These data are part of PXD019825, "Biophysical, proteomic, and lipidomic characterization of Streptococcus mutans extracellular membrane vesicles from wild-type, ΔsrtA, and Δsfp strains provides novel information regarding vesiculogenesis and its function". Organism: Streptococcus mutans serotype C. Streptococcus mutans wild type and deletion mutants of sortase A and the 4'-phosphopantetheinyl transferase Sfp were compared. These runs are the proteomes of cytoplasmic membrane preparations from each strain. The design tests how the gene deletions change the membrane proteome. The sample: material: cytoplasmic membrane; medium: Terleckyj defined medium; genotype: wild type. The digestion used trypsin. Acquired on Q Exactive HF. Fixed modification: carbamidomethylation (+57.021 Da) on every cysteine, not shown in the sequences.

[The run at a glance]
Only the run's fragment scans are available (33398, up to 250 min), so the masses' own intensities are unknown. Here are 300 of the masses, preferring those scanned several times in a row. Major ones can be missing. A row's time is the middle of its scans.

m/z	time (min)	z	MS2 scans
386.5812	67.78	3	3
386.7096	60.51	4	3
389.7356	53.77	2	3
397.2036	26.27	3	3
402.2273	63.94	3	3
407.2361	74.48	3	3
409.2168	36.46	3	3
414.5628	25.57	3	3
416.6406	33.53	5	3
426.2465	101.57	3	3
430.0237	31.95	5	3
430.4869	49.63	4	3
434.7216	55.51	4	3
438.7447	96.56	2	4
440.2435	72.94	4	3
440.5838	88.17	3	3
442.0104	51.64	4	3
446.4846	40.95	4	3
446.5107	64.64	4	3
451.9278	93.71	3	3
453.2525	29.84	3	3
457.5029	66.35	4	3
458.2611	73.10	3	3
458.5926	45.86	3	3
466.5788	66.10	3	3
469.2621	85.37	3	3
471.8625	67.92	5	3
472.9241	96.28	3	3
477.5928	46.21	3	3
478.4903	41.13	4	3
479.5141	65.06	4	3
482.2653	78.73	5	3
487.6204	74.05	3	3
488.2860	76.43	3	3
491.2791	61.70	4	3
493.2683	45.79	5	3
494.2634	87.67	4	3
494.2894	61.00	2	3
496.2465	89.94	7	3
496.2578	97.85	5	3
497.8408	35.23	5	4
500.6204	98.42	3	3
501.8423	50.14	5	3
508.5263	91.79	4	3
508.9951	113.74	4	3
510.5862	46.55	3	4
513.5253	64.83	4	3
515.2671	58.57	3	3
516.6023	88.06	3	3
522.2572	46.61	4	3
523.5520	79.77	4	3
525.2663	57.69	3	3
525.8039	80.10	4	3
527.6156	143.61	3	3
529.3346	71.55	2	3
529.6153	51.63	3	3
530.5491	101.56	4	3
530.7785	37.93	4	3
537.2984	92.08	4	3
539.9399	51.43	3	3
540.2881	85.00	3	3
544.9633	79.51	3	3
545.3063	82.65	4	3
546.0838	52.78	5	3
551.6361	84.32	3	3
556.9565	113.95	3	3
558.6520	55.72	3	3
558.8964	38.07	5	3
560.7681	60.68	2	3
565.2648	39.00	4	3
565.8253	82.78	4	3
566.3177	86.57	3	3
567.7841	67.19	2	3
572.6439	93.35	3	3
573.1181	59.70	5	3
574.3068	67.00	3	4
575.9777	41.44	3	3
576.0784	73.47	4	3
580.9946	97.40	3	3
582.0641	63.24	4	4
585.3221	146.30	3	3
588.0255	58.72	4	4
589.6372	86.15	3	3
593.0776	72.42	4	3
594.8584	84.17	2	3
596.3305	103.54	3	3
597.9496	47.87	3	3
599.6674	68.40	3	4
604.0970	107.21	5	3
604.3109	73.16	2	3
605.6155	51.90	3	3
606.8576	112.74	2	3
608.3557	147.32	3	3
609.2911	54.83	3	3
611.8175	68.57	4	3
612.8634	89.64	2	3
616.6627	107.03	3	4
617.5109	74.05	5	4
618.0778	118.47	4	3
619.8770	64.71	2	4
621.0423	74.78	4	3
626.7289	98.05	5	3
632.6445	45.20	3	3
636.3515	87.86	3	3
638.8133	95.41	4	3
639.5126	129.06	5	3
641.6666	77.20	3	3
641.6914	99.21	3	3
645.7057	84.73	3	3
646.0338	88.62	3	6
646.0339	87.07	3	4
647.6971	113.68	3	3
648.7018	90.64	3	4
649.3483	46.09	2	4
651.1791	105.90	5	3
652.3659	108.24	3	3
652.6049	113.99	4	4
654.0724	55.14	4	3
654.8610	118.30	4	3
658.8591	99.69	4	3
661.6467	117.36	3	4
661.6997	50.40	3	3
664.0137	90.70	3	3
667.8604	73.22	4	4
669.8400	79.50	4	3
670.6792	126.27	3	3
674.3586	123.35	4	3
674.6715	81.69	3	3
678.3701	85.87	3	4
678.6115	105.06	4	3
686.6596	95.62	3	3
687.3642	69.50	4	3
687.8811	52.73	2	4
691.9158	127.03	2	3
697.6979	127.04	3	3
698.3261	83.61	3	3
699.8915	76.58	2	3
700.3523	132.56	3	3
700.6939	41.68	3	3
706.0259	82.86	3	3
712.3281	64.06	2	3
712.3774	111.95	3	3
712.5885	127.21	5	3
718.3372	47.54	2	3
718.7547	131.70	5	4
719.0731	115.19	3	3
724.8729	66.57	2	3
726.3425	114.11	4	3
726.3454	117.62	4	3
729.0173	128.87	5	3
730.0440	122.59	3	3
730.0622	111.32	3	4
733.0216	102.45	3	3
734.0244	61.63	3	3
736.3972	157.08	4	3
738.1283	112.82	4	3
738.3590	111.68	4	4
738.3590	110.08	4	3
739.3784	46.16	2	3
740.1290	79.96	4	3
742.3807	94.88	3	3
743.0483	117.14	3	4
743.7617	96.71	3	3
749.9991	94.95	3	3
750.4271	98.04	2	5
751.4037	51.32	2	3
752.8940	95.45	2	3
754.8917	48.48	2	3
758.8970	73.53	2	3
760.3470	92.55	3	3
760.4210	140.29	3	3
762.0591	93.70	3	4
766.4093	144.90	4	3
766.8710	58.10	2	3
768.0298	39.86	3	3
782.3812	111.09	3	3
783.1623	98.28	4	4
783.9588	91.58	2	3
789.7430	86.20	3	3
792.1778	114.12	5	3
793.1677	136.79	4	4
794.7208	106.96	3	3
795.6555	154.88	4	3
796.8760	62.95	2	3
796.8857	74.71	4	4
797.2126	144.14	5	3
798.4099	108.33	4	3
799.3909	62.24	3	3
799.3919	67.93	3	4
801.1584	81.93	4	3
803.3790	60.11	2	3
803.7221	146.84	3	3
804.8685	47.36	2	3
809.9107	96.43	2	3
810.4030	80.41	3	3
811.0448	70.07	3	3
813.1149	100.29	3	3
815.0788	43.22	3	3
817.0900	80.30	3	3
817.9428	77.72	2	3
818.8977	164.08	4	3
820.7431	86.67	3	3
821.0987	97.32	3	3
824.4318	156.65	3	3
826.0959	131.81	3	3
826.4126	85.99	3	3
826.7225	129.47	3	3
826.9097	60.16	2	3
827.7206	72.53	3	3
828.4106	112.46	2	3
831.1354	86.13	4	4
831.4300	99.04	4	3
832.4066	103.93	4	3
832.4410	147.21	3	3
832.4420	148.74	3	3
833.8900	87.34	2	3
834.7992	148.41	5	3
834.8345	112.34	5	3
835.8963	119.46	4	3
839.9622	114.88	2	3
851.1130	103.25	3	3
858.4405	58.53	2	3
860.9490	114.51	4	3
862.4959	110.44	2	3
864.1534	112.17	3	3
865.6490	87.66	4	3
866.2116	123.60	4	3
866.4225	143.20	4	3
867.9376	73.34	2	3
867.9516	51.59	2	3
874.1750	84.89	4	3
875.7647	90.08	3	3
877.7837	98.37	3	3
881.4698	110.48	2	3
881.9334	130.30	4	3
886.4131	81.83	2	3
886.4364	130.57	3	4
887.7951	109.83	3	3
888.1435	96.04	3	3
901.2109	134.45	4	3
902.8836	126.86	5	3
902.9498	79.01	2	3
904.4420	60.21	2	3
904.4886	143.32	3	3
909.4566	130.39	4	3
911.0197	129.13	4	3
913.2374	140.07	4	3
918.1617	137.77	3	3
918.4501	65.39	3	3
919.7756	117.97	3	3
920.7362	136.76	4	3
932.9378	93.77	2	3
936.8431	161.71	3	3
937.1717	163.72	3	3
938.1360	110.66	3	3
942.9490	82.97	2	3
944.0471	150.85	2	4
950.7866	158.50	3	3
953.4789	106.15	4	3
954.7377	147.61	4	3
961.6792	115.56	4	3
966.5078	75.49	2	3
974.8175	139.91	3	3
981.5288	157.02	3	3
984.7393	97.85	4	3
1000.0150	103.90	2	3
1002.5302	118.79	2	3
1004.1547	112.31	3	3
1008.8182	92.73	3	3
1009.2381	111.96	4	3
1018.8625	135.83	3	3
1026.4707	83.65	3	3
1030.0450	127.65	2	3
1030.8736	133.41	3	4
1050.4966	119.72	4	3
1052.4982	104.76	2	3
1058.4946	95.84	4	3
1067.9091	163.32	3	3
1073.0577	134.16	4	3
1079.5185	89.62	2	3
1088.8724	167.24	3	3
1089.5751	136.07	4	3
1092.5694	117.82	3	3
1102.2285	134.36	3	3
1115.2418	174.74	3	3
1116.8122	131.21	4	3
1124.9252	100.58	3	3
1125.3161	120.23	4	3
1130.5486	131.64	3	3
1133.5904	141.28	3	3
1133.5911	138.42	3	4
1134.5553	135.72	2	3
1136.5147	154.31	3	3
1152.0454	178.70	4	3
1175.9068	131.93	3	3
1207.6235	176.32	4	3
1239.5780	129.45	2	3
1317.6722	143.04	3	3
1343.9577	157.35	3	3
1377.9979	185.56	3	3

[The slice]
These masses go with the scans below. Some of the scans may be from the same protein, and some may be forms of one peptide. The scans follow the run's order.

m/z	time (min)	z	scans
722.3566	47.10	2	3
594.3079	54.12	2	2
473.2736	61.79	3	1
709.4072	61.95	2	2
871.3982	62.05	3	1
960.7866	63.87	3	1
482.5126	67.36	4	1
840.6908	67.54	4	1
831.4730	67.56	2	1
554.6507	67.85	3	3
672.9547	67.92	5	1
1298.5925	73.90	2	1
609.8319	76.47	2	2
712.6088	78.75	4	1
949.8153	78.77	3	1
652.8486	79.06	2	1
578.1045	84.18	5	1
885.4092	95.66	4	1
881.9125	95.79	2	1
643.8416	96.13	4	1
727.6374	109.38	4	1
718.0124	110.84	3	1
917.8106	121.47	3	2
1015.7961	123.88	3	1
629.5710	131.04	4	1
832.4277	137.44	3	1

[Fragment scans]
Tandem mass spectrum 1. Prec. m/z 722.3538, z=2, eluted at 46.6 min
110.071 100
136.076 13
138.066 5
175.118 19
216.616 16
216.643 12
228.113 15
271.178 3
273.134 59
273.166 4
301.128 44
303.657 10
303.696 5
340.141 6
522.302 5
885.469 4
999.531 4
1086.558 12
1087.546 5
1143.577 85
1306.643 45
Assigned peaks: y1+ 175.118 | y4+ 522.302 | y8+ 999.531 | y9+ 1086.558 | y10+ 1143.577 | y11+ 1306.643 | b2+ 301.128 | y2-NH3+ 271.178 | b3-H2O+ 340.141 | a2+ 273.134 | immonium H 110.071 | immonium Y 136.076
Top candidate: HYGSNYSIAYLR, high
Protein: Peptide cleavage/export ABC transporter (IGS65_006450, A0AAX1K0V4)

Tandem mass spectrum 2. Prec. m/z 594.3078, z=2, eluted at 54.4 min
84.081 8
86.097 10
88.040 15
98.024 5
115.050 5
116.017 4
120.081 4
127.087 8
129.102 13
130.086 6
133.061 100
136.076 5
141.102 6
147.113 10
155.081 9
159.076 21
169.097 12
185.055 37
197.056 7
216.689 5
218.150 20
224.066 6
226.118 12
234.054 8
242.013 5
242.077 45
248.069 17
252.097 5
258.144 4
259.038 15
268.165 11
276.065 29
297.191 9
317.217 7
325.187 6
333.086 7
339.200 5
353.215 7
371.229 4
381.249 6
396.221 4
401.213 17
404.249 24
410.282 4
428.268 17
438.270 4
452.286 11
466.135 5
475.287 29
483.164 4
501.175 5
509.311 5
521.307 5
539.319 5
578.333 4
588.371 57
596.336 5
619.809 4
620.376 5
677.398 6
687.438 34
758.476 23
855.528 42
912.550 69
Assigned peaks: y1+ 147.113 | y2+ 218.150 | y3+ 317.217 | y4+ 404.249 | y5+ 475.287 | y6+ 588.371 | y7+ 687.438 | y8+ 758.476 | y9+ 855.528 | y9++ 428.268 | y10+ 912.550 | b2+ 276.065 | b3+ 333.086 | b5+ 501.175 | y1-H2O+ 129.102 | y1-NH3+ 130.086 | y8-NH3++ 371.229 | b5-H2O+ 483.164 | a1+ 88.040 | a2+ 248.069 | internal GP-CO 127.087 | internal PA-CO 141.102 | internal GP 155.081 | internal AS 159.076 | internal PA 169.097 | internal GPA 226.118 | internal ASV 258.144 | internal PAV 268.165 | internal GPAV 325.187 | internal PAVL 381.249 | internal PAVLA 452.286 | internal PAVLAS 539.319 | immonium K-NH3 84.081 | immonium L/I 86.097
Top candidate: DCGPAVLASVAK, high
Protein: Peptide cleavage/export ABC transporter (IGS65_006450, A0AAX1K0V4)

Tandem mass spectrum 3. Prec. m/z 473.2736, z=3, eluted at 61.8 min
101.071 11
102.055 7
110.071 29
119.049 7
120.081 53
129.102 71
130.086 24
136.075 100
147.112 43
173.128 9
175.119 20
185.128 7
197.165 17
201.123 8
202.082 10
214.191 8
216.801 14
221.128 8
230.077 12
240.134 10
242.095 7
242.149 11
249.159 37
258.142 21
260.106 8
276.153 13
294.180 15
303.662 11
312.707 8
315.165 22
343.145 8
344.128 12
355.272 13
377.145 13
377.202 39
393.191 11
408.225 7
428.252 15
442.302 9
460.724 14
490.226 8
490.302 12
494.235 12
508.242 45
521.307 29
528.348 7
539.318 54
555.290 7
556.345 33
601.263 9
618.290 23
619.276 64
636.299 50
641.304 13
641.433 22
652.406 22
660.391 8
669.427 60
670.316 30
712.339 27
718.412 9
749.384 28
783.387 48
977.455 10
Assigned peaks: y1+ 147.112 | y2+ 276.153 | y3+ 377.202 | y4+ 508.242 | y5+ 636.299 | y6+ 749.384 | b3+ 355.272 | b4+ 442.302 | b5+ 556.345 | b6+ 669.427 | b9++ 521.307 | y1-H2O+ 129.102 | y1-NH3+ 130.086 | y2-H2O+ 258.142 | y4-H2O+ 490.226 | y5-H2O+ 618.290 | y5-NH3+ 619.276 | b5-NH3+ 539.318 | b6-NH3+ 652.406 | a2+ 214.191 | a5+ 528.348 | a6+ 641.433 | internal IS-CO 173.128 | internal IS 201.123 | internal SN 202.082 | internal LQ 242.149 | internal QM 260.106 | internal ISN 315.165 | internal IISN 428.252 | immonium Q 101.071 | immonium E 102.055
Top candidate: KIISNLLQMTEK, high
Protein: Peptide cleavage/export ABC transporter (IGS65_006450, A0AAX1K0V4)
Probable co-eluting peptide: KITFLDTPGHAAFTSMR (4+, m/z 474.00): y1+ 175.119 | y3+ 393.191 | b4+ 490.302 | y4+ 494.235 | y5+ 641.304 | y6+ 712.339 | b6+ 718.412 | y9+ 977.455

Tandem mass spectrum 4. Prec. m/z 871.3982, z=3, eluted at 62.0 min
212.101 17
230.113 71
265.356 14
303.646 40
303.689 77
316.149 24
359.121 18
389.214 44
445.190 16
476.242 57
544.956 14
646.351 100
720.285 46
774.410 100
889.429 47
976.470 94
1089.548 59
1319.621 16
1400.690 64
Assigned peaks: y4+ 389.214 | y5+ 476.242 | y7+ 646.351 | y9+ 774.410 | y10+ 889.429 | y11+ 976.470 | y12+ 1089.548 | y14+ 1319.621 | b3+ 316.149 | b4+ 445.190 | b6+ 720.285 | y5-NH3++ 230.113
Top candidate: SDIEQM[+15.9949]PQGYQTELSDGAGISGGQK, fairly high
Protein: Peptide cleavage/export ABC transporter (IGS65_006450, A0AAX1K0V4)

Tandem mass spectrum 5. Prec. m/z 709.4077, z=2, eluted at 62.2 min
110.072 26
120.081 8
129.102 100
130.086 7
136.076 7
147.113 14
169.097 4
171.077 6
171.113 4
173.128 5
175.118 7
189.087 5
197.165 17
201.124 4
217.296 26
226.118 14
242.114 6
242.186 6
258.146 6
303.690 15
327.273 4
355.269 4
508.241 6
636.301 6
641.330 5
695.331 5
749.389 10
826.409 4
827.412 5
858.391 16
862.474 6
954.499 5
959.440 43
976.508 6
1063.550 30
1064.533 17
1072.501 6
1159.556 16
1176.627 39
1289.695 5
Same neutral mass as scan 3, at another charge and at about the same time. Shared peaks include that scan's b3+, y1+, y4+, y5+ and y6+.
Assigned peaks: y1+ 147.113 | y4+ 508.241 | y5+ 636.301 | y6+ 749.389 | y7+ 862.474 | y8+ 976.508 | y9+ 1063.550 | y10+ 1176.627 | y11+ 1289.695 | b2+ 242.186 | b3+ 355.269 | y1-H2O+ 129.102 | y1-NH3+ 130.086 | y2-H2O+ 258.146 | a3+ 327.273
Top candidate: KIISNLLQMTEK, high
Protein: Peptide cleavage/export ABC transporter (IGS65_006450, A0AAX1K0V4)
Probable co-eluting peptide: TSASITYQNMFR (2+, m/z 709.84): y1+ 175.118 | b2+ 189.087 | y5+ 695.331 | y6+ 858.391 | y7+ 959.440 | y9+ 1159.556

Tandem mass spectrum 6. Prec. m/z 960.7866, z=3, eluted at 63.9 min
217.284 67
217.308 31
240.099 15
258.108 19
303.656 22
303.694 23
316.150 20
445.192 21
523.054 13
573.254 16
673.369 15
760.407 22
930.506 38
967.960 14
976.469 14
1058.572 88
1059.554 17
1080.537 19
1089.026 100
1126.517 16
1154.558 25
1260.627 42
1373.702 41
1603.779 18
Assigned peaks: y6+ 673.369 | y7+ 760.407 | y9+ 930.506 | y11+ 1058.572 | y13+ 1260.627 | y14+ 1373.702 | y16+ 1603.779 | y19++ 976.469 | y21++ 1089.026 | y22++ 1154.558 | b3+ 316.150 | b4+ 445.192 | b5+ 573.254 | y19-NH3++ 967.960 | y21-NH3++ 1080.537 | internal EQ-H2O 240.099 | internal EQ 258.108
Top candidate: SDIEQMPQGYQTELSDGAGISGGQKQR, fairly high
Protein: Peptide cleavage/export ABC transporter (IGS65_006450, A0AAX1K0V4)

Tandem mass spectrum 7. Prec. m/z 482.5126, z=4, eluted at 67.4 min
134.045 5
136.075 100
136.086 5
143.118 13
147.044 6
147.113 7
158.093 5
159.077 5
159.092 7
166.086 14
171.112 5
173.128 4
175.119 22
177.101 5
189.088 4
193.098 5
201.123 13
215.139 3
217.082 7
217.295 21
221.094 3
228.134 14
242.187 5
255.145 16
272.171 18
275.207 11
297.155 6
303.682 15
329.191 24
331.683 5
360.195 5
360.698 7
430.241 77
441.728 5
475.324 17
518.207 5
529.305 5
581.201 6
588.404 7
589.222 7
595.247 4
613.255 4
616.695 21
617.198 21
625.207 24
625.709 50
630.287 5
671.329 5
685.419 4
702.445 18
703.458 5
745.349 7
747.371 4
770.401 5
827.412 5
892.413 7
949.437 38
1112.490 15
Assigned peaks: y1+ 147.113 | y2+ 275.207 | y4+ 475.324 | y5+ 588.404 | y6+ 702.445 | b2+ 221.094 | b10+ 1112.490 | y6-NH3+ 685.419 | a2+ 193.098 | immonium Y 136.075
Top candidate: YGFGRDTLSDINLSIKK, fairly high
Protein: Peptide cleavage/export ABC transporter (IGS65_006450, A0AAX1K0V4)

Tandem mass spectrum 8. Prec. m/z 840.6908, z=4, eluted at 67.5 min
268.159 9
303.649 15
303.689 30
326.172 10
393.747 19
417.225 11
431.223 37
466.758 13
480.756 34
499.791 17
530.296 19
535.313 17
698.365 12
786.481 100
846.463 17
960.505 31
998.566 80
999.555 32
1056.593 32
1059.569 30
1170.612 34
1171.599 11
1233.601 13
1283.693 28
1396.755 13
Assigned peaks: y7+ 786.481 | y7++ 393.747 | y9+ 998.566 | y9++ 499.791 | y11+ 1170.612 | y12+ 1283.693 | y13+ 1396.755 | b4+ 535.313 | b4++ 268.159 | b5+ 698.365 | b6++ 431.223 | b7+ 960.505 | b7++ 480.756 | b8+ 1059.569 | b8++ 530.296
Top candidate: RLQHYYVVYGSQNNQLIIGDPDPSVKVTR, fairly high
Protein: Peptide cleavage/export ABC transporter (IGS65_006450, A0AAX1K0V4)

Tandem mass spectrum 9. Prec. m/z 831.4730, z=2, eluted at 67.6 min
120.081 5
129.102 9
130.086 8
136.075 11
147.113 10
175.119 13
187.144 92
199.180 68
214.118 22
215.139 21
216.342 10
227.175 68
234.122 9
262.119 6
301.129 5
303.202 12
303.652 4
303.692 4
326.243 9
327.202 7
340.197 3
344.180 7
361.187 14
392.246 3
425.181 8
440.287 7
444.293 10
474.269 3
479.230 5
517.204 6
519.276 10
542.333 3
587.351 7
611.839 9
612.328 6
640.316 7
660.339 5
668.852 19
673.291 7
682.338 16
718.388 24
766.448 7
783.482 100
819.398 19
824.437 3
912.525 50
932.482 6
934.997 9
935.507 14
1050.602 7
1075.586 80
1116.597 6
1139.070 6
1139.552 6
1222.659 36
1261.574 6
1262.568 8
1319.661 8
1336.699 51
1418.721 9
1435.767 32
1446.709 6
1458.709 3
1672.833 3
Assigned peaks: y1+ 175.119 | y4+ 444.293 | y7+ 783.482 | y7++ 392.246 | y8+ 912.525 | y9+ 1075.586 | y10+ 1222.659 | y10++ 611.839 | y11+ 1336.699 | y11++ 668.852 | y12+ 1435.767 | y12++ 718.388 | b2+ 227.175 | b3+ 326.243 | b4+ 440.287 | b5+ 587.351 | y7-NH3+ 766.448 | y11-NH3+ 1319.661 | y11-NH3++ 660.339 | a2+ 199.180 | internal VN 214.118 | internal NF-CO 234.122 | internal NF 262.119 | internal IVN 327.202 | internal PNK 340.197 | internal VNF 361.187 | internal NFY 425.181 | internal IVNF 474.269 | immonium F 120.081 | immonium Y 136.075
Top candidate: LIVNFYEPNKGIVR, high
Protein: Peptide cleavage/export ABC transporter (IGS65_006450, A0AAX1K0V4)

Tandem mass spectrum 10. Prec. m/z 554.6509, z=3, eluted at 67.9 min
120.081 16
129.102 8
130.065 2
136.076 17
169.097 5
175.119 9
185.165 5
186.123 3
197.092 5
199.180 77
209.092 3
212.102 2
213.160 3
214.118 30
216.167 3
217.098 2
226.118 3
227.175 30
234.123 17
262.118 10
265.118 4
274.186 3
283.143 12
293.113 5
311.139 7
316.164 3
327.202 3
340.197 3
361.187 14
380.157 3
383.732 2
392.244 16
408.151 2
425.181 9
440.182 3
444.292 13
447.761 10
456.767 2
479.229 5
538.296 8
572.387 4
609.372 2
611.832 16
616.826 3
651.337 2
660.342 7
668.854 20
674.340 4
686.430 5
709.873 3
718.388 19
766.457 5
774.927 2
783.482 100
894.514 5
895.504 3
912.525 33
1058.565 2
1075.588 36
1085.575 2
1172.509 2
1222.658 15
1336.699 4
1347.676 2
The same neutral mass as scan 9, at another charge and at about the same time. Shared peaks include scan 9's y7++, y8+, y9+, y10+, y10++, y11+, y11++ and y12++.
Assigned peaks: y1+ 175.119 | y2+ 274.186 | y4+ 444.292 | y5+ 572.387 | y6+ 686.430 | y7+ 783.482 | y7++ 392.244 | y8+ 912.525 | y8++ 456.767 | y9+ 1075.588 | y9++ 538.296 | y10+ 1222.658 | y10++ 611.832 | y11+ 1336.699 | y11++ 668.854 | y12++ 718.388 | y13++ 774.927 | b2+ 227.175 | y7-NH3+ 766.457 | y7-NH3++ 383.732 | y8-H2O+ 894.514 | y8-NH3+ 895.504 | y8-H2O++ 447.761 | y9-NH3+ 1058.565 | y11-NH3++ 660.342 | y12-NH3++ 709.873 | a2+ 199.180 | internal IV-CO 185.165 | internal KG 186.123 | internal PN 212.102 | internal IV 213.160 | internal VN 214.118 | internal NF-CO 234.123 | internal NF 262.118 | internal YE-CO 265.118 | internal FY-CO 283.143 | internal YE 293.113 | internal FY 311.139 | internal IVN 327.202 | internal PNK 340.197 | internal VNF 361.187 | internal NFY 425.181 | internal FYE 440.182 | internal PNKGIV 609.372 | immonium F 120.081 | immonium Y 136.076
Top candidate: LIVNFYEPNKGIVR, high
Protein: Peptide cleavage/export ABC transporter (IGS65_006450, A0AAX1K0V4)

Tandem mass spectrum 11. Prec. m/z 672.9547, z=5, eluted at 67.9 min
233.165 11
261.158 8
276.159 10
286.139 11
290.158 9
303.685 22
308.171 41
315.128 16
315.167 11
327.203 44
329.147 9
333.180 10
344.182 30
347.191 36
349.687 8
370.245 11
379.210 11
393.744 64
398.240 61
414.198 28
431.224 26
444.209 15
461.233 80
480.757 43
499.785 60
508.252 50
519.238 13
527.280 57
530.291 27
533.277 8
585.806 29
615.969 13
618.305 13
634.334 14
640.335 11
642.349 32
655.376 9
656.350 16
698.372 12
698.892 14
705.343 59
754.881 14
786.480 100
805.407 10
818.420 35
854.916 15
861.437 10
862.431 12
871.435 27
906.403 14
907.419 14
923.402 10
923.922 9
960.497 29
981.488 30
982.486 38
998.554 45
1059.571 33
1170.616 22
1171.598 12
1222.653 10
Assigned peaks: y7+ 786.480 | y7++ 393.744 | y9+ 998.554 | y9++ 499.785 | y11+ 1170.616 | y11++ 585.806 | y12++ 642.349 | y13++ 698.892 | b5+ 698.372 | b5++ 349.687 | b6+ 861.437 | b6++ 431.224 | b7+ 960.497 | b7++ 480.757 | b8+ 1059.571 | b8++ 530.291 | b9+ 1222.653 | b10++ 640.335 | b16++ 982.486 | internal IGD 286.139 | internal LQH 379.210
Top candidate: RLQHYYVVYGSQNNQLIIGDPDPSVKVTR via the M+1 peak, fairly high
Protein: Peptide cleavage/export ABC transporter (IGS65_006450, A0AAX1K0V4)

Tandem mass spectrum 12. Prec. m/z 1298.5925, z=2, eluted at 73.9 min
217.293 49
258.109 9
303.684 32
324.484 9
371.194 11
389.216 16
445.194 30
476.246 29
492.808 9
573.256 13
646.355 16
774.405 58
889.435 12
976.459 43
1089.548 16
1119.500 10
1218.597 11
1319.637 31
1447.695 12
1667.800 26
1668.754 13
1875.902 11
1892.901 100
Relative to scan 4, the neutral mass is about 16.00 Da lighter. Recurring here: that scan's y4+, y5+, y7+, y9+, y10+, y11+, y12+ and y14+.
Assigned peaks: y4+ 389.216 | y5+ 476.246 | y7+ 646.355 | y9+ 774.405 | y10+ 889.435 | y11+ 976.459 | y12+ 1089.548 | y13+ 1218.597 | y14+ 1319.637 | y15+ 1447.695 | y17+ 1667.800 | y19+ 1892.901 | b4+ 445.194 | b5+ 573.256 | y19-NH3+ 1875.902 | internal EQ 258.109 | internal IEQ 371.194
Top candidate: SDIEQMPQGYQTELSDGAGISGGQK, high
Protein: Peptide cleavage/export ABC transporter (IGS65_006450, A0AAX1K0V4)

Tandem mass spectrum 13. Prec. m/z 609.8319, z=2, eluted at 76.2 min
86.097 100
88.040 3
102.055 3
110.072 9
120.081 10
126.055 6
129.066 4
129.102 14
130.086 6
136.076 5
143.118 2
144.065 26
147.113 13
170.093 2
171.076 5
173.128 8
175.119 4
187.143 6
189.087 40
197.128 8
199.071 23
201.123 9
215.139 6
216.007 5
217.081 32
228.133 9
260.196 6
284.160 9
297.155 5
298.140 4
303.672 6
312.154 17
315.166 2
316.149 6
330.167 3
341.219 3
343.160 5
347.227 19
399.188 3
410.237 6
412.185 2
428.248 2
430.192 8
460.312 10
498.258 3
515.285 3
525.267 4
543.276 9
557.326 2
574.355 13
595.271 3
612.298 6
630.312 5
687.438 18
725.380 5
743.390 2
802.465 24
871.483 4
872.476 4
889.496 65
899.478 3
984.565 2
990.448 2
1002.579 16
Assigned peaks: y1+ 147.113 | y2+ 260.196 | y3+ 347.227 | y4+ 460.312 | y5+ 574.355 | y6+ 687.438 | y7+ 802.465 | y8+ 889.496 | y9+ 1002.579 | b2+ 217.081 | b3+ 330.167 | y1-H2O+ 129.102 | y1-NH3+ 130.086 | y5-NH3+ 557.326 | y8-H2O+ 871.483 | y8-NH3+ 872.476 | y9-H2O+ 984.565 | b2-H2O+ 199.071 | b3-H2O+ 312.154 | b4-H2O+ 399.188 | a1+ 88.040 | a2+ 189.087 | internal LS-CO 173.128 | internal TL-CO 187.143 | internal TL-H2O 197.128 | internal LS 201.123 | internal TL 215.139 | internal IN 228.133 | internal NLS-H2O 297.155 | internal LSD-H2O 298.140 | internal NLS 315.166 | internal LSD 316.149 | internal INL 341.219 | internal DIN 343.160 | internal INLS 428.248 | internal SDIN 430.192 | immonium L/I 86.097
Top candidate: DTLSDINLSIK, high
Protein: Peptide cleavage/export ABC transporter (IGS65_006450, A0AAX1K0V4)

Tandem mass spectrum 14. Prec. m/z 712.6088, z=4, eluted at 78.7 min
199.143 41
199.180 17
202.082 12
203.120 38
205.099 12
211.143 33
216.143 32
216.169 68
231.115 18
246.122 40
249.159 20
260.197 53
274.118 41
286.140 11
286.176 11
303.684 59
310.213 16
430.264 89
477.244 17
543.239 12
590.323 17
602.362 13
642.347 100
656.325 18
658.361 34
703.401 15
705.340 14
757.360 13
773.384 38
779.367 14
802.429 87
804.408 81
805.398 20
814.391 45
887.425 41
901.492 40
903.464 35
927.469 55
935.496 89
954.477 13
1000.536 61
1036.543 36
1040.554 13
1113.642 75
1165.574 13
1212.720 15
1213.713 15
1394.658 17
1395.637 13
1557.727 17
Assigned peaks: y4+ 430.264 | y6+ 642.347 | y7+ 757.360 | y8+ 814.391 | y9+ 927.469 | y10+ 1040.554 | b5+ 705.340 | b6+ 804.408 | b7+ 903.464 | internal IGD 286.140
Top candidate: LQHYYVVYGSQNNQLIIGDPDPSVK, fairly high
Protein: Peptide cleavage/export ABC transporter (IGS65_006450, A0AAX1K0V4)
Probable co-eluting peptide: ANKYLYSNPTASNPLVLVVPKDSDIK (4+, m/z 712.39): y2+ 260.197 | b4+ 477.244 | b5+ 590.323 | y7+ 802.429 | y8+ 901.492 | y10+ 1113.642 | y11+ 1212.720

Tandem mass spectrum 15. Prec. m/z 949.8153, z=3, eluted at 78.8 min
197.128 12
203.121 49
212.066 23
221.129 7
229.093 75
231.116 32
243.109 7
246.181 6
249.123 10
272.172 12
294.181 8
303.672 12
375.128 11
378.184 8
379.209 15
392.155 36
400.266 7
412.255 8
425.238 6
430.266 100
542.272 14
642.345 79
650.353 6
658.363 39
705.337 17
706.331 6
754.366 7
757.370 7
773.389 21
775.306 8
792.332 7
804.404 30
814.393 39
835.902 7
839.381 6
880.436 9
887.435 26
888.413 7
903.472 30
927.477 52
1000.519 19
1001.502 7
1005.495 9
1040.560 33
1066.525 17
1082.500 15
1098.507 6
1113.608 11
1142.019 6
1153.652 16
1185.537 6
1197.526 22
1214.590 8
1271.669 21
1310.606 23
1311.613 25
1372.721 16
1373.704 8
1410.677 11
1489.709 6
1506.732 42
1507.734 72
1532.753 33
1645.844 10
Same neutral mass as scan 14, in a different charge state and at about the same time. The peaks in common include that scan's b6+, b7+, y4+, y6+, y7+, y8+, y9+ and y10+.
Assigned peaks: y2+ 246.181 | y4+ 430.266 | y6+ 642.345 | y7+ 757.370 | y8+ 814.393 | y9+ 927.477 | y10+ 1040.560 | y11+ 1153.652 | b3+ 379.209 | b4+ 542.272 | b5+ 705.337 | b6+ 804.404 | b7+ 903.472 | y4-H2O+ 412.255 | b14-NH3++ 839.381
Top candidate: LQHYYVVYGSQNNQLIIGDPDPSVK, high
Protein: Peptide cleavage/export ABC transporter (IGS65_006450, A0AAX1K0V4)

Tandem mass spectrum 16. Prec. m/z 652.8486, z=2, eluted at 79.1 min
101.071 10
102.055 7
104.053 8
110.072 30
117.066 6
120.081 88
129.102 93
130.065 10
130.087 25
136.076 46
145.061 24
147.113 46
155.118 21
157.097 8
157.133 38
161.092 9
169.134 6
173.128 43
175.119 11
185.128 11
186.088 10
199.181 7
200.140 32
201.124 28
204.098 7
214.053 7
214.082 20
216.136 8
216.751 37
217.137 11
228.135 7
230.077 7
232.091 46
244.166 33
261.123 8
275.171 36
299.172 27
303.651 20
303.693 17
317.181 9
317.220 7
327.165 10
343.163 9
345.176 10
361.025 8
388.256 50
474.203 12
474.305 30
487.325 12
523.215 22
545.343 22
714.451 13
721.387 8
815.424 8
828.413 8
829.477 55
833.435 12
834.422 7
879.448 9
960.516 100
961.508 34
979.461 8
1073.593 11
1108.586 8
Assigned peaks: y1+ 147.113 | y3+ 275.171 | y4+ 388.256 | y5+ 487.325 | y7+ 714.451 | y8+ 829.477 | y9+ 960.516 | y10+ 1073.593 | b2+ 145.061 | b3+ 232.091 | b4+ 345.176 | y1-H2O+ 129.102 | y1-NH3+ 130.087 | y2-H2O+ 200.140 | y2-NH3+ 201.124 | b3-H2O+ 214.082 | b4-H2O+ 327.165 | a2+ 117.066 | a3+ 204.098 | a4+ 317.181 | internal DNL 343.163 | internal IMDN 474.203 | immonium M 104.053
Top candidate: SGSIMDNLVLGAK, high
Protein: Peptide cleavage/export ABC transporter (IGS65_006450, A0AAX1K0V4)

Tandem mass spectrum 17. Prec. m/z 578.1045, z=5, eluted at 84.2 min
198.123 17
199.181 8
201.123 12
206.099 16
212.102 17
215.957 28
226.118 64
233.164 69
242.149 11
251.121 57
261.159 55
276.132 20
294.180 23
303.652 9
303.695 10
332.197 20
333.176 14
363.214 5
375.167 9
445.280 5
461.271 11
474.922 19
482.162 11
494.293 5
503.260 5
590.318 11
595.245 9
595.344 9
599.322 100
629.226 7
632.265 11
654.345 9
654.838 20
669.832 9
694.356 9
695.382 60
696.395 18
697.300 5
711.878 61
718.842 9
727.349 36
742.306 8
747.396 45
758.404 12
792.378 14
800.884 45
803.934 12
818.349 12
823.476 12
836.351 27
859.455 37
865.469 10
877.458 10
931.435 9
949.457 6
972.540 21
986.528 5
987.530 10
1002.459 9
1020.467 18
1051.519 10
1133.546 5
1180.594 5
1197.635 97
Assigned peaks: y3+ 333.176 | y4+ 461.271 | y6+ 695.382 | y7+ 823.476 | y8+ 986.528 | y10+ 1197.635 | y10++ 599.322 | y12++ 711.878 | y12+++ 474.922 | y13++ 747.396 | y14++ 803.934 | y15++ 877.458 | b2+ 276.132 | b7+ 836.351 | b8+ 949.457 | b9+ 1020.467 | b10+ 1133.546 | y10-NH3+ 1180.594 | y10-H2O++ 590.318 | y11-H2O++ 654.345 | y11-NH3++ 654.838 | b7-H2O+ 818.349 | b8-H2O+ 931.435 | b9-H2O+ 1002.459 | internal PQ-CO 198.123 | internal PN 212.102 | internal PQ 226.118 | internal IF-CO 233.164 | internal GLA 242.149 | internal IF 261.159 | internal AIF 332.197 | internal KPH 363.214 | internal PNY 375.167 | internal LAIF 445.280 | internal PNYK 503.260
Top candidate: FQSEWTGLAIFLAPQPNYKPHKGEK, high
Protein: Peptide cleavage/export ABC transporter (IGS65_006450, A0AAX1K0V4)
Probable co-eluting peptide: MFDDNHLTYTSLFK (3+, m/z 577.94): y2+ 294.180 | y4+ 494.293 | y5+ 595.344 | y6+ 758.404 | y7+ 859.455 | y8+ 972.540

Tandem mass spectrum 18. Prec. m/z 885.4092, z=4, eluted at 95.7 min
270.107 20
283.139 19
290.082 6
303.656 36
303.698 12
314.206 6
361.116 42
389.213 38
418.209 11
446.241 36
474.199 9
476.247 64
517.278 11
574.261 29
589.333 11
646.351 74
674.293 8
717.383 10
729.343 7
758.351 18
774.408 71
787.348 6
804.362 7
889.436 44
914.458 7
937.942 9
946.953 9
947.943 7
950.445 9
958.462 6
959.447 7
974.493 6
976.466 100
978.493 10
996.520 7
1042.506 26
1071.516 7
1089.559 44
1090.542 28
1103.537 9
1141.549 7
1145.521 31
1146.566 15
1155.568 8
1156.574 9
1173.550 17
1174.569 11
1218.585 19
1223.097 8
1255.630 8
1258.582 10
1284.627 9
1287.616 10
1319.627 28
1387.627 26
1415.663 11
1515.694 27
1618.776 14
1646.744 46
Relative to scan 12, the neutral mass is about 942.44 Da heavier. Shared peaks include that scan's y5+, y7+, y9+, y10+, y11+, y12+, y13+ and y14+. Moved by the same mass: scan 12's b4+ to 1387.627 (b12+ here), b5+ to 1515.694 (b13+ here).
Assigned peaks: y4+ 389.213 | y5+ 476.247 | y6+ 589.333 | y7+ 646.351 | y8+ 717.383 | y9+ 774.408 | y10+ 889.436 | y11+ 976.466 | y12+ 1089.559 | y13+ 1218.585 | y14+ 1319.627 | y19++ 946.953 | b3+ 361.116 | b4+ 474.199 | b6+ 674.293 | b10+ 1145.521 | b12+ 1387.627 | b13+ 1515.694 | b13++ 758.351 | b14+ 1646.744 | y11-H2O+ 958.462 | y11-NH3+ 959.447 | y19-H2O++ 937.942 | internal PQG 283.139 | internal CE 290.082 | internal PQGYQ 574.261
Top candidate: ACEIAEIRSDIEQMPQGYQTELSDGAGISGGQK, fairly high
Protein: Peptide cleavage/export ABC transporter (IGS65_006450, A0AAX1K0V4)

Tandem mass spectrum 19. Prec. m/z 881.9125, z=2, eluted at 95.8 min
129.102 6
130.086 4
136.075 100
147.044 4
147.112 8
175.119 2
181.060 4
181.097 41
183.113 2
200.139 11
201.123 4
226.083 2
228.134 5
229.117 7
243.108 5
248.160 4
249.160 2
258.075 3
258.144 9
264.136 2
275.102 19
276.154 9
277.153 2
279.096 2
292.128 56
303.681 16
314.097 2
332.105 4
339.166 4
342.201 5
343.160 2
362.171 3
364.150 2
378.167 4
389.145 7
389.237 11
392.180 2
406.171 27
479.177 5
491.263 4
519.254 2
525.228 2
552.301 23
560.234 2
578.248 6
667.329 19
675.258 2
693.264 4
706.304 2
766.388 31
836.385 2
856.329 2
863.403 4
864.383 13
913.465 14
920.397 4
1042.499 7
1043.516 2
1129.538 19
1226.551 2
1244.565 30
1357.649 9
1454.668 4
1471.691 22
Assigned peaks: y1+ 147.112 | y2+ 276.154 | y3+ 389.237 | y4+ 552.301 | y5+ 667.329 | y6+ 766.388 | y7+ 913.465 | y8+ 1042.499 | y9+ 1129.538 | y10+ 1244.565 | y11+ 1357.649 | y12+ 1471.691 | b2+ 292.128 | b3+ 406.171 | b4+ 519.254 | y1-H2O+ 129.102 | y1-NH3+ 130.086 | y2-H2O+ 258.144 | y10-H2O+ 1226.551 | y12-NH3+ 1454.668 | b2-NH3+ 275.102 | b3-NH3+ 389.145 | a2+ 264.136 | a4+ 491.263 | internal NI-CO 200.139 | internal ID-CO 201.123 | internal NI 228.134 | internal ID 229.117 | internal QN 243.108 | internal YL-CO 249.160 | internal YL 277.153 | internal DY 279.096 | internal DSE-H2O 314.097 | internal DSE 332.105 | internal NID 343.160 | internal FVD 362.171 | internal SEF 364.150 | internal VDY 378.167 | internal DYL 392.180 | internal DSEF 479.177 | immonium Y 136.075
Top candidate: YQNIDSEFVDYLEK, high
Protein: Peptide cleavage/export ABC transporter (IGS65_006450, A0AAX1K0V4)

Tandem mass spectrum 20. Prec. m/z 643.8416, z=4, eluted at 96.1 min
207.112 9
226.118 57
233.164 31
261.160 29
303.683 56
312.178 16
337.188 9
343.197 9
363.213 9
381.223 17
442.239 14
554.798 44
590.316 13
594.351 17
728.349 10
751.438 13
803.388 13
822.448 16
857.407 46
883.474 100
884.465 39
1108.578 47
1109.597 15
Compared with scan 17, this peptide measures about 314.15 Da lighter. Shifted by that mass, divided by the ion's charge: scan 17's y6+ to 381.223 (y3+ here), y10+ to 883.474 (y7+ here), y10++ to 442.239 (y7++ here), y12++ to 554.798 (y9++ here), y13++ to 590.316 (y10++ here).
Assigned peaks: y3+ 381.223 | y7+ 883.474 | y7++ 442.239 | y9+ 1108.578 | y9++ 554.798 | y10++ 590.316 | y3-H2O+ 363.213 | internal TGLA 343.197
Top candidate: FQSEWTGLAIFLAPQPNYKPHK, low
Protein: Peptide cleavage/export ABC transporter (IGS65_006450, A0AAX1K0V4), if the peptide is right

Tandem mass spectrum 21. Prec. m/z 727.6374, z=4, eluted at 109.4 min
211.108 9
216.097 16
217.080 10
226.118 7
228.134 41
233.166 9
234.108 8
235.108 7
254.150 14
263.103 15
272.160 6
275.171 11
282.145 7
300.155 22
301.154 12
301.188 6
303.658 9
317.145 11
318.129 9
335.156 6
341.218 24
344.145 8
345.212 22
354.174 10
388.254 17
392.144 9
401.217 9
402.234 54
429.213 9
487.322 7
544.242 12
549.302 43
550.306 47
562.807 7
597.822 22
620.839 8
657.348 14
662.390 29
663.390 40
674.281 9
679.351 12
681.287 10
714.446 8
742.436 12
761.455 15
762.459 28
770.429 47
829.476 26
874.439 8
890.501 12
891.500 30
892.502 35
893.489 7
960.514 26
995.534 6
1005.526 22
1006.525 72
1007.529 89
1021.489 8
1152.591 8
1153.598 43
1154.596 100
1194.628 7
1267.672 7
Compared with scan 16, this peptide measures about 1602.84 Da heavier. Shared peaks include scan 16's y3+, y4+, y5+, y7+, y8+ and y9+.
Assigned peaks: y3+ 275.171 | y4+ 388.254 | y5+ 487.322 | y7+ 714.446 | y8+ 829.476 | y9+ 960.514 | b5+ 657.348 | b6+ 770.429 | b8+ 995.534 | b10+ 1194.628 | b10++ 597.822 | b11++ 679.351 | b15++ 874.439 | a6+ 742.436
Top candidate: RHISYLPQQAYVFSGSIMDNLVLGAK, fairly high
Protein: Peptide cleavage/export ABC transporter (IGS65_006450, A0AAX1K0V4)

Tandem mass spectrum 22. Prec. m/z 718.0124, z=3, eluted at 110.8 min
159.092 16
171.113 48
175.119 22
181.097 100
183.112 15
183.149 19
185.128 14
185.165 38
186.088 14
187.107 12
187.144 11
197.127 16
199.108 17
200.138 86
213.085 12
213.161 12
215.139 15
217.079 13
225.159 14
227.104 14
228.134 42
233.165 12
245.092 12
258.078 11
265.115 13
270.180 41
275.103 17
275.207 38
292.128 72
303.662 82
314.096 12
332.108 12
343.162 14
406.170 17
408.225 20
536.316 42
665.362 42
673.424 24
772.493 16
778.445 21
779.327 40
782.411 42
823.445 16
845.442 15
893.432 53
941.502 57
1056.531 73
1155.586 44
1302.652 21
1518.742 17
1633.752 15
Compared with scan 19, the neutral mass is about 389.20 Da heavier. Shared peaks include that scan's b2+ and b3+. Moved by the same mass: that scan's y1+ to 536.316 (y4+ here), y2+ to 665.362 (y5+ here), y3+ to 778.445 (y6+ here), y4+ to 941.502 (y7+ here), y5+ to 1056.531 (y8+ here).
Assigned peaks: y3+ 408.225 | y4+ 536.316 | y5+ 665.362 | y6+ 778.445 | y7+ 941.502 | y8+ 1056.531 | y9+ 1155.586 | y10+ 1302.652 | y12+ 1518.742 | y13+ 1633.752 | b2+ 292.128 | b3+ 406.170 | b2-NH3+ 275.103 | internal DSE-H2O 314.096 | internal DSE 332.108 | internal NID 343.162
Top candidate: YQNIDSEFVDYLEKNFK, high
Protein: Peptide cleavage/export ABC transporter (IGS65_006450, A0AAX1K0V4)

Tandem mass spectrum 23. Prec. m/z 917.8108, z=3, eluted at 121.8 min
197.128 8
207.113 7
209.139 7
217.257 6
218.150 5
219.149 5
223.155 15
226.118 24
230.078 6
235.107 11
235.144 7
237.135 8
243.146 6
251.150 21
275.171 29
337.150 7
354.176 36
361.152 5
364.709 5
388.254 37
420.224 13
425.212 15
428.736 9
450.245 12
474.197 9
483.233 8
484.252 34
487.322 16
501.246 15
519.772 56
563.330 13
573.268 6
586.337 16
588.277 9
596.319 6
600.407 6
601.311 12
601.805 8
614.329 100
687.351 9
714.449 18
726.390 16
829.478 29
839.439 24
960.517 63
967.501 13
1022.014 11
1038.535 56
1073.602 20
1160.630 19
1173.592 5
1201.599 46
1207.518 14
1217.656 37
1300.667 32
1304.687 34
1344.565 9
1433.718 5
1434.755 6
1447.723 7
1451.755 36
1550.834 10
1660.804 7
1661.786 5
Against scan 21, this peptide measures about 156.11 Da lighter. Shared peaks include scan 21's y3+, y4+, y5+, y7+, y8+ and y9+. Moved by the same mass, divided by the ion's charge: that scan's b5+ to 501.246 (b4+ here), b6+ to 614.329 (b5+ here), b8+ to 839.439 (b7+ here), b10+ to 1038.535 (b9+ here), b10++ to 519.772 (b9++ here).
Assigned peaks: y2+ 218.150 | y3+ 275.171 | y4+ 388.254 | y5+ 487.322 | y6+ 600.407 | y7+ 714.449 | y8+ 829.478 | y9+ 960.517 | y10+ 1073.602 | y11+ 1160.630 | y12+ 1217.656 | y13+ 1304.687 | y14+ 1451.755 | y15+ 1550.834 | b2+ 251.150 | b4+ 501.246 | b5+ 614.329 | b7+ 839.439 | b7++ 420.224 | b8+ 967.501 | b8++ 484.252 | b9+ 1038.535 | b9++ 519.772 | b10+ 1201.599 | b11+ 1300.667 | b12+ 1447.723 | b4-H2O+ 483.233 | b5-H2O+ 596.319 | b15-H2O+ 1660.804 | b15-NH3+ 1661.786 | b21-H2O++ 1173.592 | a2+ 223.155 | a5+ 586.337 | internal AY-CO 207.113 | internal PQ 226.118 | internal DN 230.078 | internal AY 235.107 | internal PQQ 354.176 | internal PQQA 425.212 | internal PQQAY 588.277
Top candidate: HISYLPQQAYVFSGSIMDNLVLGAK, high
Protein: Peptide cleavage/export ABC transporter (IGS65_006450, A0AAX1K0V4)

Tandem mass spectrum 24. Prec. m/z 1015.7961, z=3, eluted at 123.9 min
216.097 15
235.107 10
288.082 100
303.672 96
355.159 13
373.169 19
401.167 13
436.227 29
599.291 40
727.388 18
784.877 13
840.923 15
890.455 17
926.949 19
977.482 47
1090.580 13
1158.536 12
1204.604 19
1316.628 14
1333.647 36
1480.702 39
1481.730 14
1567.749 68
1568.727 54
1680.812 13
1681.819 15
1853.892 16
Assigned peaks: y4+ 436.227 | y5+ 599.291 | y6+ 727.388 | y7+ 890.455 | y8+ 977.482 | y9+ 1090.580 | y10+ 1204.604 | y11+ 1333.647 | y12+ 1480.702 | y13+ 1567.749 | y14+ 1680.812 | y14++ 840.923 | y16++ 926.949 | b3+ 288.082 | b4+ 401.167 | y11-NH3+ 1316.628 | a4+ 373.169 | internal SF 235.107 | y14+ isotope 1681.819
Top candidate: DGDLSENSFLDGDISFENLSYKYGFGR, high
Protein: Peptide cleavage/export ABC transporter (IGS65_006450, A0AAX1K0V4)

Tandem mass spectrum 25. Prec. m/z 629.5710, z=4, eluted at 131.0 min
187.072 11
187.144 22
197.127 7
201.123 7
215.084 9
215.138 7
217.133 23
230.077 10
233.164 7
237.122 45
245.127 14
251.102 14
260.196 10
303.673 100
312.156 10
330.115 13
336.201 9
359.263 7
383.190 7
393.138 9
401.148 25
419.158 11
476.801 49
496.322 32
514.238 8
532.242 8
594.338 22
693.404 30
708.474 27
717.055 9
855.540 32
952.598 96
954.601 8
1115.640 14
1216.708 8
Assigned peaks: y2+ 260.196 | y3+ 359.263 | y4+ 496.322 | y6+ 708.474 | y7+ 855.540 | y8+ 952.598 | y8++ 476.801 | y10+ 1216.708 | b2+ 187.072 | b4+ 419.158 | b5+ 532.242 | b4-H2O+ 401.148 | b5-H2O+ 514.238 | internal TL-CO 187.144 | internal TL-H2O 197.127 | internal TL 215.138 | internal PF-CO 217.133 | internal ND 230.077 | internal PF 245.127 | internal VHV 336.201 | internal DYN 393.138 | internal PFIVH 594.338 | internal PFIVHV 693.404
Top candidate: ADMTLFDYNDLTYPFIVHVIK, high
Protein: Peptide cleavage/export ABC transporter (IGS65_006450, A0AAX1K0V4)

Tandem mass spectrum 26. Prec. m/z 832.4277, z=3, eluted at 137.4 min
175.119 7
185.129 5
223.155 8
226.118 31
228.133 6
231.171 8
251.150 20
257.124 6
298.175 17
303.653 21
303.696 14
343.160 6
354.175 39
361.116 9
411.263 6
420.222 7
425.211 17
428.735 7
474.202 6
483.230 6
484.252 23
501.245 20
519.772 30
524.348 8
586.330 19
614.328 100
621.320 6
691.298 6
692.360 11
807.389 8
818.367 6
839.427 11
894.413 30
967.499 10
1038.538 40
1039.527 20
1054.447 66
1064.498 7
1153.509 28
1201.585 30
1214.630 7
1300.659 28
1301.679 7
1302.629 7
Against scan 23, the neutral mass is about 256.15 Da lighter. Recurring here: that scan's b7+, b7++, b8+, b8++, b9+, b9++, b10+ and b11+. Shifted by that mass: that scan's y5+ to 231.171 (y2+ here).
Assigned peaks: y2+ 231.171 | b2+ 251.150 | b4+ 501.245 | b5+ 614.328 | b7+ 839.427 | b7++ 420.222 | b8+ 967.499 | b8++ 484.252 | b9+ 1038.538 | b9++ 519.772 | b10+ 1201.585 | b11+ 1300.659 | b4-H2O+ 483.230 | a2+ 223.155 | a5+ 586.330 | internal PQ 226.118 | internal NL 228.133 | internal QQ 257.124 | internal DNL 343.160 | internal PQQ 354.175 | internal MDN 361.116 | internal PQQA 425.211 | internal IMDN 474.202
Top candidate: HISYLPQQAYVFSGSIMDNLVL, fairly high
Protein: Peptide cleavage/export ABC transporter (IGS65_006450, A0AAX1K0V4)

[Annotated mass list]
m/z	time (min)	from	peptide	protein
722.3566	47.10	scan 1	HYGSNYSIAYLR	Peptide cleavage/export ABC transporter (A0AAX1K0V4)
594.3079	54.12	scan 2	DCGPAVLASVAK	Peptide cleavage/export ABC transporter (A0AAX1K0V4)
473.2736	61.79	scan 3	KIISNLLQMTEK	Peptide cleavage/export ABC transporter (A0AAX1K0V4)
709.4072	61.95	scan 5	KIISNLLQMTEK	Peptide cleavage/export ABC transporter (A0AAX1K0V4)
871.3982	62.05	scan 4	SDIEQM[+15.9949]PQGYQTELSDGAGISGGQK	Peptide cleavage/export ABC transporter (A0AAX1K0V4)
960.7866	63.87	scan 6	SDIEQMPQGYQTELSDGAGISGGQKQR	Peptide cleavage/export ABC transporter (A0AAX1K0V4)
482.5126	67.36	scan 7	YGFGRDTLSDINLSIKK	Peptide cleavage/export ABC transporter (A0AAX1K0V4)
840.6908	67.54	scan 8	RLQHYYVVYGSQNNQLIIGDPDPSVKVTR	Peptide cleavage/export ABC transporter (A0AAX1K0V4)
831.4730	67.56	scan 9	LIVNFYEPNKGIVR	Peptide cleavage/export ABC transporter (A0AAX1K0V4)
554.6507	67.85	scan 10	LIVNFYEPNKGIVR	Peptide cleavage/export ABC transporter (A0AAX1K0V4)
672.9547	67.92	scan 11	RLQHYYVVYGSQNNQLIIGDPDPSVKVTR via the M+1 peak	Peptide cleavage/export ABC transporter (A0AAX1K0V4)
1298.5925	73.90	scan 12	SDIEQMPQGYQTELSDGAGISGGQK	Peptide cleavage/export ABC transporter (A0AAX1K0V4)
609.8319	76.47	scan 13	DTLSDINLSIK	Peptide cleavage/export ABC transporter (A0AAX1K0V4)
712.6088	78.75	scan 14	LQHYYVVYGSQNNQLIIGDPDPSVK	Peptide cleavage/export ABC transporter (A0AAX1K0V4)
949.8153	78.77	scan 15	LQHYYVVYGSQNNQLIIGDPDPSVK	Peptide cleavage/export ABC transporter (A0AAX1K0V4)
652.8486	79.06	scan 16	SGSIMDNLVLGAK	Peptide cleavage/export ABC transporter (A0AAX1K0V4)
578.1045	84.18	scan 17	FQSEWTGLAIFLAPQPNYKPHKGEK	Peptide cleavage/export ABC transporter (A0AAX1K0V4)
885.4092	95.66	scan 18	ACEIAEIRSDIEQMPQGYQTELSDGAGISGGQK	Peptide cleavage/export ABC transporter (A0AAX1K0V4)
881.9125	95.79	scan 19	YQNIDSEFVDYLEK	Peptide cleavage/export ABC transporter (A0AAX1K0V4)
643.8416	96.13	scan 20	FQSEWTGLAIFLAPQPNYKPHK (uncertain)	Peptide cleavage/export ABC transporter (A0AAX1K0V4), if the peptide is right
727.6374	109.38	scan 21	RHISYLPQQAYVFSGSIMDNLVLGAK	Peptide cleavage/export ABC transporter (A0AAX1K0V4)
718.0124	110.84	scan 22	YQNIDSEFVDYLEKNFK	Peptide cleavage/export ABC transporter (A0AAX1K0V4)
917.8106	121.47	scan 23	HISYLPQQAYVFSGSIMDNLVLGAK	Peptide cleavage/export ABC transporter (A0AAX1K0V4)
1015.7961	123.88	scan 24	DGDLSENSFLDGDISFENLSYKYGFGR	Peptide cleavage/export ABC transporter (A0AAX1K0V4)
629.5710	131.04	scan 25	ADMTLFDYNDLTYPFIVHVIK	Peptide cleavage/export ABC transporter (A0AAX1K0V4)
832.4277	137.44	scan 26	HISYLPQQAYVFSGSIMDNLVL	Peptide cleavage/export ABC transporter (A0AAX1K0V4)

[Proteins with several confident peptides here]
- Scans 1, 2, 3, 4, 5, 6, 7, 8, 9, 10, 11, 12, 13, 14, 15, 16, 17, 18, 19, 21, 22, 23, 24, 25 and 26: 20 peptides of Peptide cleavage/export ABC transporter (IGS65_006450, A0AAX1K0V4). These scans cover residues 60-83, 114-134, 137-165, 171-195, 411-427, 515-553, 573-586, 602-627, 638-672 and 702-713 of its 760 residues. Scan 20 may belong here too.